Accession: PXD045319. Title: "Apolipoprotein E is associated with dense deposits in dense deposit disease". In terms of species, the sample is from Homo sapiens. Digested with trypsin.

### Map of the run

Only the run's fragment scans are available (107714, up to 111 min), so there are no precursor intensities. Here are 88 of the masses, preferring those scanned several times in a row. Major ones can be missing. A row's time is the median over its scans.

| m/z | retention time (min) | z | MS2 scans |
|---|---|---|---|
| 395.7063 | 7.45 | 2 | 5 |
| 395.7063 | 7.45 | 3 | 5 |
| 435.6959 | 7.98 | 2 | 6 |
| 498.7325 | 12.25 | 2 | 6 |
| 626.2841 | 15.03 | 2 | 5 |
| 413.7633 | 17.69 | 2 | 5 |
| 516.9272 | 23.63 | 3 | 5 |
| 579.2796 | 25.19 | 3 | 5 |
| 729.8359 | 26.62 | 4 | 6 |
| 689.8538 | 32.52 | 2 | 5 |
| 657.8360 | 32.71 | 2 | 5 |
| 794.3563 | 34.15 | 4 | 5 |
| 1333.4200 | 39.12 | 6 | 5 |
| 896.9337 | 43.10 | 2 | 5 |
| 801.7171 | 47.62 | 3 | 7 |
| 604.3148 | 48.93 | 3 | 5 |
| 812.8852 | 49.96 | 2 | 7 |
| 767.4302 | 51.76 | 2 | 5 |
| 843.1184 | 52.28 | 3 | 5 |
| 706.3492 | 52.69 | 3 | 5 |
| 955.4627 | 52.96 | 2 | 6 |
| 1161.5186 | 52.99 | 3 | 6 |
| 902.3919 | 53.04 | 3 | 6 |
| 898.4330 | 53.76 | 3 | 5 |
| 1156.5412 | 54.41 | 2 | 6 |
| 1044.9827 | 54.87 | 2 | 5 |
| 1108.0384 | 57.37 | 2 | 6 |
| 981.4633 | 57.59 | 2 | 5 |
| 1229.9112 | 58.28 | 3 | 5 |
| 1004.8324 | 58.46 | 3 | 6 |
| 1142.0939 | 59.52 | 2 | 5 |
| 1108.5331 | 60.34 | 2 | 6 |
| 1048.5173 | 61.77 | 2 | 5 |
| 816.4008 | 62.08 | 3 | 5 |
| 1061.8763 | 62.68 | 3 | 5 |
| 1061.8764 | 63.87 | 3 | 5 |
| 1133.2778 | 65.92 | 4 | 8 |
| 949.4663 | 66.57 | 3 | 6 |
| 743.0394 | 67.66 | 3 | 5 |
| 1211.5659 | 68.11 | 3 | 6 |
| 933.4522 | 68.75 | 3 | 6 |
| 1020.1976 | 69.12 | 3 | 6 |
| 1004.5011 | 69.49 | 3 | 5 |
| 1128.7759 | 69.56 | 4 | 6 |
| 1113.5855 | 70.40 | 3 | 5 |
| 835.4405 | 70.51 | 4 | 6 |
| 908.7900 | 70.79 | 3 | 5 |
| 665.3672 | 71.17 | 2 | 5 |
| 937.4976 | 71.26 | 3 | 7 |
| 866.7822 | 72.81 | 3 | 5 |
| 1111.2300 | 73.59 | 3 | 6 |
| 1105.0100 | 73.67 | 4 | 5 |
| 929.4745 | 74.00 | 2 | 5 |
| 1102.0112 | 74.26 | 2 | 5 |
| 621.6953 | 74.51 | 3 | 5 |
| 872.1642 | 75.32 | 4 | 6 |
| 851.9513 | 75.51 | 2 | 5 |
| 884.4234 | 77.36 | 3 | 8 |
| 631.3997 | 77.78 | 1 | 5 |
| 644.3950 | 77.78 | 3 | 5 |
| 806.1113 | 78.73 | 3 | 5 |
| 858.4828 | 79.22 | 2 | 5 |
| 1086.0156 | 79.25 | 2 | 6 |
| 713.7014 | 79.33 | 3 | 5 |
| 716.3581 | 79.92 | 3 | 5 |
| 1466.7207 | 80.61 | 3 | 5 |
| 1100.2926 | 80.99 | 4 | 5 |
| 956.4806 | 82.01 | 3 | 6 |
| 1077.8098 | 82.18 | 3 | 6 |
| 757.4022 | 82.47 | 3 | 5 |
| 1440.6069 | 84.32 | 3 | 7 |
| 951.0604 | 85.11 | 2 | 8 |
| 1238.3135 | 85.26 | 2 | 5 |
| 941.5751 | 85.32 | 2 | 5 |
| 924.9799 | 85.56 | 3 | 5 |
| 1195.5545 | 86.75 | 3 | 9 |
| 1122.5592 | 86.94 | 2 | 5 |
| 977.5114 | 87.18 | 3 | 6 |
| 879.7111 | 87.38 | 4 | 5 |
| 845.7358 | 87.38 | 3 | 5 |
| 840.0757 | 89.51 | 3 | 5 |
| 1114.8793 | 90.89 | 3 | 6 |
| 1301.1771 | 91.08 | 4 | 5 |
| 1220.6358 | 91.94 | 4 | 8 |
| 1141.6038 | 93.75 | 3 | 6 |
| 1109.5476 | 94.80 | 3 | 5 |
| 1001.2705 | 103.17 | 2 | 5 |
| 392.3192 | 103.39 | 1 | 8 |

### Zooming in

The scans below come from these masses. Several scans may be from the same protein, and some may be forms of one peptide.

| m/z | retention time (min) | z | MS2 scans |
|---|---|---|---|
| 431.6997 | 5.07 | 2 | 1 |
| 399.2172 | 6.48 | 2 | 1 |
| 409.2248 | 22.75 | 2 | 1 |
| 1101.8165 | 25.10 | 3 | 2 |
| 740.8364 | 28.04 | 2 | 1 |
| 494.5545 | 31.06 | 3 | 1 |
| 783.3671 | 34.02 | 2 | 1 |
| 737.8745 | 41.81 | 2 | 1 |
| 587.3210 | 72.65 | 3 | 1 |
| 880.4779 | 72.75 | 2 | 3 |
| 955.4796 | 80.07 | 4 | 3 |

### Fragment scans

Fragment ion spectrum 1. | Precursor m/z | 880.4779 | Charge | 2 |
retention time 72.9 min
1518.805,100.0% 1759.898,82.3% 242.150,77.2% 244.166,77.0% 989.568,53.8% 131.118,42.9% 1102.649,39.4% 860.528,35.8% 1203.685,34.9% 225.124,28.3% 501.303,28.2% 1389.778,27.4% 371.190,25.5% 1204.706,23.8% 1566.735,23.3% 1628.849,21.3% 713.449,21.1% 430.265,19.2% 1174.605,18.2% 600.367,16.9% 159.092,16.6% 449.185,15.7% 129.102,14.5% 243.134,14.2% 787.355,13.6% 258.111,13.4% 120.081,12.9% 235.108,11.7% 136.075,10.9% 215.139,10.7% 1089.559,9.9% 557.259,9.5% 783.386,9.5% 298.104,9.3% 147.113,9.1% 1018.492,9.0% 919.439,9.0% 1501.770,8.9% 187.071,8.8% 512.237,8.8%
Annotation:
mz,ion
120.081,F immonium
129.102,y1-H2O
147.113,y1
187.071,int EG
215.139,int TL
225.124,b2-NH3
242.150,b2
243.134,int LE
244.166,y2
258.111,int QE
371.190,b3
430.265,y4
501.303,y5
557.259,b5
600.367,y6
713.449,y7
860.528,y8
989.568,y9
1102.649,y10
1203.685,y11
1389.778,y13
1501.770,y14-NH3
1518.805,y14
1628.849,y15-H2O
Top hit: LQEGQ(+0.98)TLEFLVASVPK
Conf.: 98%

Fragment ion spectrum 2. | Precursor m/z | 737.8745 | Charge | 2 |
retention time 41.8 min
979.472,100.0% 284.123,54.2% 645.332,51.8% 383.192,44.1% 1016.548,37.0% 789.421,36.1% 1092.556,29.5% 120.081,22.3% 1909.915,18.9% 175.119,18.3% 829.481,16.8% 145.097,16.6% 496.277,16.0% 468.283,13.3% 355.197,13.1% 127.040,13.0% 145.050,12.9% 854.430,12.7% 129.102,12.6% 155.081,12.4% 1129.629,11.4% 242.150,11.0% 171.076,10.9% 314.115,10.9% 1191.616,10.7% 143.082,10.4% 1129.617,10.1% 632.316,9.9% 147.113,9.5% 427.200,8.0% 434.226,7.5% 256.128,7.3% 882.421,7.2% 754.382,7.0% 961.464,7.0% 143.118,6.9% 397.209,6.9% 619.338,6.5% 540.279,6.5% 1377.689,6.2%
Annotation:
mz,ion
120.081,F immonium
129.102,y1-H2O
147.113,y1
155.081,b2
256.128,a3
284.123,b3
355.197,a4
383.192,b4
434.226,y4
468.283,a5
496.277,b5
882.421,y8
961.464,y9-H2O
979.472,y9
1092.556,y10
1191.616,y11
1377.689,y13
Top hit: PGEVLPTAFEASEK
Conf.: 99%

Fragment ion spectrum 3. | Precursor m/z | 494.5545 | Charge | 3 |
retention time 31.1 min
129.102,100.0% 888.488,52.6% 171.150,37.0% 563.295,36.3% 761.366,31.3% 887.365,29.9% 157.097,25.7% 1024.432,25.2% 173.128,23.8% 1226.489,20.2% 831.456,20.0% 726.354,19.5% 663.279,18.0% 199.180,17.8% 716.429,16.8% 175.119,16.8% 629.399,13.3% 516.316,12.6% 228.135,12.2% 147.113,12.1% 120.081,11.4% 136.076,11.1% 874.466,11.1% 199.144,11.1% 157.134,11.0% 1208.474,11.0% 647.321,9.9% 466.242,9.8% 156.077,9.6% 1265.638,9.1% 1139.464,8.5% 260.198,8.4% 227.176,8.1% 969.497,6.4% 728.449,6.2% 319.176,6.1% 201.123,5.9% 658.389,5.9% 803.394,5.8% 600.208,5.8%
Annotation: none
Top hit: no peptide assigned

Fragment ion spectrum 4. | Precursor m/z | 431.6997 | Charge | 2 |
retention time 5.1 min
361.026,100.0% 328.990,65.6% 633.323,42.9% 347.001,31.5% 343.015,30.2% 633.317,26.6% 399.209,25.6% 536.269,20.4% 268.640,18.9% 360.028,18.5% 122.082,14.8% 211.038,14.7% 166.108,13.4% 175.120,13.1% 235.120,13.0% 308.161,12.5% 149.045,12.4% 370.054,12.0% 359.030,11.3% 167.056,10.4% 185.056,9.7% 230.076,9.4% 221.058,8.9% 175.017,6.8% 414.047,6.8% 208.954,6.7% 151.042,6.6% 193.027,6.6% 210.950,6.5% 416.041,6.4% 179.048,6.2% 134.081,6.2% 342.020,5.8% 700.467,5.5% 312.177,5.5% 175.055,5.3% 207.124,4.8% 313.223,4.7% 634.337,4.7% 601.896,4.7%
Annotation:
mz,ion
175.120,y1
230.076,b2
268.640,y4²⁺
308.161,y5-H2O²⁺
312.177,y2
399.209,y3
536.269,y4
633.323,y5
Top hit: DNPHSHR
Conf.: 99%

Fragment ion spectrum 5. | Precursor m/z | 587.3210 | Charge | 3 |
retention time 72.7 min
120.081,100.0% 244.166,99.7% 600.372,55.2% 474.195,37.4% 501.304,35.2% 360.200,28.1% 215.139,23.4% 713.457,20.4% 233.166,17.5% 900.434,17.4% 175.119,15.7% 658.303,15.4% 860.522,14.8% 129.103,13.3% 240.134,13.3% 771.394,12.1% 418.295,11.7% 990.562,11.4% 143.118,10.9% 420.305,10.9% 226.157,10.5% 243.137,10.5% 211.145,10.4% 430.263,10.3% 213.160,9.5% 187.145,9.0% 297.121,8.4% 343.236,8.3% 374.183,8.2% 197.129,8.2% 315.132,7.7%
Same neutral mass as scan 1, in a different charge state and at about the same time. A modification may sit on another residue here, which would move the fragments between the two sites. Shared peaks include scan 1's y2, y4, y5, y6, y7 and y8.
Annotation:
mz,ion
120.081,F immonium
129.103,y1-H2O
197.129,int VP
213.160,int LV
215.139,a2
226.157,y2-H2O
243.137,b2
244.166,y2
297.121,int EGQ-H2O
315.132,int EGQ
343.236,y3
430.263,y4
501.304,y5
600.372,y6
658.303,b6
713.457,y7
771.394,b7
860.522,y8
900.434,b8
Top hit: LQ(+0.98)EGQTLEFLVASVPK
Conf.: 90%
Close rivals: LQEGQ(+0.98)TLEFLVASVPK 5%
The site of the modification is ambiguous.

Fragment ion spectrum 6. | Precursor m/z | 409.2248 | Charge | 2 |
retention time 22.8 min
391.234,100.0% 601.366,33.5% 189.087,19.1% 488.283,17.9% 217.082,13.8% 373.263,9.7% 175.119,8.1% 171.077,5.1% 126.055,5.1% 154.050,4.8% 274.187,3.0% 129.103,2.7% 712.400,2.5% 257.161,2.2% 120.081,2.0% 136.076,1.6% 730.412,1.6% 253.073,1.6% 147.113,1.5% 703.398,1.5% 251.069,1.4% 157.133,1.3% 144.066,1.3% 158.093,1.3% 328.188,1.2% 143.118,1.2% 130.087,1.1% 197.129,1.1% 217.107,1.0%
Annotation:
mz,ion
158.093,y1-NH3
175.119,y1
189.087,a2
217.082,b2
257.161,y2-NH3
274.187,y2
328.188,int LDV
488.283,y4
601.366,y5
712.400,y6-H2O
730.412,y6
Top hit: SELDVVR
Conf.: 99%

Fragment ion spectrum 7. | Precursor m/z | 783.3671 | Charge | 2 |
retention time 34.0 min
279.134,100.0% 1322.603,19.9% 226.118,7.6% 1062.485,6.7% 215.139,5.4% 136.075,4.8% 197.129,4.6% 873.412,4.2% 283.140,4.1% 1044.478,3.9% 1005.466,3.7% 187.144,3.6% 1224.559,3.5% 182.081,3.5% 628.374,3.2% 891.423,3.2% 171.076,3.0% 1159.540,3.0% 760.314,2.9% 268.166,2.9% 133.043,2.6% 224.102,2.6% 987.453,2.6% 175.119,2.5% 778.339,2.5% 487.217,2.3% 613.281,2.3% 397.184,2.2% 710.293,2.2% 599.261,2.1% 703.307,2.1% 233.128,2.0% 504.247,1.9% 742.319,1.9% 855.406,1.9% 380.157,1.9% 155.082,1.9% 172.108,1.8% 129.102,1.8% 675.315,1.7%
Annotation:
mz,ion
133.043,C(cam) immonium
136.075,Y immonium
155.082,int GP
182.081,y1
187.144,a2
197.129,b2-H2O
215.139,b2
226.118,int PQ
268.166,b3-H2O
279.134,y2
283.140,int GPQ
397.184,int NGPQ
487.217,y4-NH3
504.247,y4
675.315,y6
703.307,b7-H2O
778.339,b8
873.412,b9-H2O
891.423,b9
987.453,b10-H2O
1005.466,b10
1044.478,b11-H2O
1062.485,b11
1159.540,b12
Top hit: LTASSTC(+57.02)GLNGPQPY
Conf.: 99%

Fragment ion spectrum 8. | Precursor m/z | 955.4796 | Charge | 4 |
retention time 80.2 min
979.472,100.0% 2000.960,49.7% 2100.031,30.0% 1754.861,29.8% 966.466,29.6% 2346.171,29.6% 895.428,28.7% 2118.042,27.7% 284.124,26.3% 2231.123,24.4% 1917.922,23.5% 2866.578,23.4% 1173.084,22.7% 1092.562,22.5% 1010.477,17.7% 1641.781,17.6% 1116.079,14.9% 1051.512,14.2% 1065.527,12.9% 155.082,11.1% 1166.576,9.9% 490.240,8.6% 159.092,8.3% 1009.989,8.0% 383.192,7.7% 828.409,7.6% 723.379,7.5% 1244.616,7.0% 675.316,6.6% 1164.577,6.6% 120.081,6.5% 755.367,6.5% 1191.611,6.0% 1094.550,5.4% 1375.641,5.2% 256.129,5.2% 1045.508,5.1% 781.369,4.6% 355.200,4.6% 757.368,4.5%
Relative to scan 2, the neutral mass is about 2344.15 Da heavier. The peaks in common include scan 2's y9, y10 and y11.
Annotation:
mz,ion
120.081,F immonium
155.082,int PG
284.124,int PGE
383.192,int PGEV
490.240,y9²⁺
781.369,y7
979.472,y9
1009.989,b18²⁺
1092.562,y10
1116.079,b20²⁺
1164.577,b21-NH3²⁺
1173.084,b21²⁺
1191.611,y11
1244.616,b12
1641.781,b15
1754.861,b16
1917.922,b17
2000.960,b18-H2O
2100.031,b19-H2O
2118.042,b19
2231.123,b20
Top hit: LGTIRPSSSVMN(+0.98)MHEIYTVLNPGEVLPTAFEASEK
Conf.: 80%

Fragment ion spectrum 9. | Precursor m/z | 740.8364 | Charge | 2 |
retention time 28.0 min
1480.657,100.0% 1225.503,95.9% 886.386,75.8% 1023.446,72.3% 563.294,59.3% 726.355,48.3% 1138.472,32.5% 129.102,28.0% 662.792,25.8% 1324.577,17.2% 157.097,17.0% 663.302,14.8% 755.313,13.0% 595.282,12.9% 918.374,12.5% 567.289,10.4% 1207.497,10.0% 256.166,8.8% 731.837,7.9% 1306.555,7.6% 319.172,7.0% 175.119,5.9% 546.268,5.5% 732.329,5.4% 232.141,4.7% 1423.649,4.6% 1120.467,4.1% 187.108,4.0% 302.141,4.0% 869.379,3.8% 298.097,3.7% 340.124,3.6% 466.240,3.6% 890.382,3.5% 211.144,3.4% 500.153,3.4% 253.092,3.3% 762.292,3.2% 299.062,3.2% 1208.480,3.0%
Annotation:
mz,ion
129.102,a2
157.097,b2
175.119,y1
187.108,int VS
232.141,y2
253.092,int DH
256.166,b3
298.097,int HC(+57.02)
319.172,y3
340.124,int SDH
466.240,y4
500.153,int SDHC(+57.02)
546.268,y5-NH3
563.294,y5
567.289,a6
595.282,b6
662.792,y11²⁺
726.355,y6
731.837,p-H2O²⁺
732.329,p-NH3²⁺
755.313,b7
886.386,y7
890.382,a8
918.374,b8
1023.446,y8
1120.467,y9-H2O
1138.472,y9
1207.497,y10-H2O
1208.480,y10-NH3
1225.503,y10
1306.555,b12
1324.577,y11
1423.649,y12
1480.657,p
Top hit: GVVSDHC(+57.02)YPFSGR
Conf.: 99%

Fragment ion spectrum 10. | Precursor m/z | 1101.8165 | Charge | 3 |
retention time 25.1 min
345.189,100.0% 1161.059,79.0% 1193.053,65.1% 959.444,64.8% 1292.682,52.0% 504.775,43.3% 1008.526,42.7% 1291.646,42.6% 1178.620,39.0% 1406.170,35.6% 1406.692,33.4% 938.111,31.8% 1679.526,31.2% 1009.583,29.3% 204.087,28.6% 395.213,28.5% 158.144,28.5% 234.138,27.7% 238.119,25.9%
Annotation:
mz,ion
1193.053,b22²⁺
Top hit: GVVSDHC(+57.02)YPFSGRERDEAGPAPPC(+57.02)MMHSR picked at isotope +1
Conf.: 35%

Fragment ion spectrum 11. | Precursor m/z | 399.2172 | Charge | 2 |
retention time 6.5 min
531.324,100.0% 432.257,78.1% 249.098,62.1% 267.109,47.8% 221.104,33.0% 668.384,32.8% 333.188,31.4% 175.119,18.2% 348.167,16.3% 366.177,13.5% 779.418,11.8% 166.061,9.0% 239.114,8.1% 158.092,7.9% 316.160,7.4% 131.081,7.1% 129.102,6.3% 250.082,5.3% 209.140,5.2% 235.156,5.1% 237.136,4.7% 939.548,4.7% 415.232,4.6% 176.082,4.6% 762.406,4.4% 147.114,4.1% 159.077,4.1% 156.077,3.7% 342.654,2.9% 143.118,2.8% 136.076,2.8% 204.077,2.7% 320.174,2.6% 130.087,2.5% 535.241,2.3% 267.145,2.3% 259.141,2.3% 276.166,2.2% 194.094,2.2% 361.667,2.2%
Annotation:
mz,ion
131.081,int GT-CO
158.092,y1-NH3
159.077,int GT
175.119,y1
209.140,int HV-CO
237.136,int HV
239.114,a2
249.098,b2-H2O
259.141,y2-NH3
267.109,b2
276.166,y2
316.160,y3-NH3
333.188,y3
348.167,b3-H2O
366.177,b3
415.232,y4-NH3
432.257,y4
531.324,y5
668.384,y6
Top hit: EHVVGTR
Conf.: 99%

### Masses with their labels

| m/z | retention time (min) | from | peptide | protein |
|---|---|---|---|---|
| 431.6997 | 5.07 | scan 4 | DNPHSHR | LAMB2 |
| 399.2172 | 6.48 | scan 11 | EHVVGTR | LAMB2 |
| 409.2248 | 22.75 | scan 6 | SELDVVR | TOM1L2 |
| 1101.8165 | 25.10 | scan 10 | GVVSDHC(+57.02)YPFSGRERDEAGPAPPC(+57.02)MMHSR picked at isotope +1 (only a guess) | TINAGL1, if the peptide is right |
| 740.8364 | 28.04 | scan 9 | GVVSDHC(+57.02)YPFSGR | TINAGL1 |
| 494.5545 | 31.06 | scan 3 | no label | - |
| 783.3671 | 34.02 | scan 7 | LTASSTC(+57.02)GLNGPQPY | LAMB2 |
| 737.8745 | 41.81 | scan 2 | PGEVLPTAFEASEK | TINAGL1 |
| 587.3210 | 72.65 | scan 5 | LQ(+0.98)EGQTLEFLVASVPK (site uncertain) | LAMB2 |
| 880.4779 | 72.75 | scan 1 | LQEGQ(+0.98)TLEFLVASVPK | LAMB2 |
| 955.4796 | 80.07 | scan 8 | LGTIRPSSSVMN(+0.98)MHEIYTVLNPGEVLPTAFEASEK (uncertain) | TINAGL1, if the peptide is right |

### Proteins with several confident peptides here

- Scans 1, 4, 5, 7 and 11: 4 peptides of Laminin subunit beta-2 (LAMB2, P55268). These scans cover residues 62-76, 101-107, 442-448 and 602-617 of its 1798 residues.
- Scans 2 and 9: 2 peptides of Tubulointerstitial nephritis antigen-like (TINAGL1, Q9GZM7). These scans cover residues 199-212 and 286-298 of its 467 residues. Scans 8 and 10 may belong here too.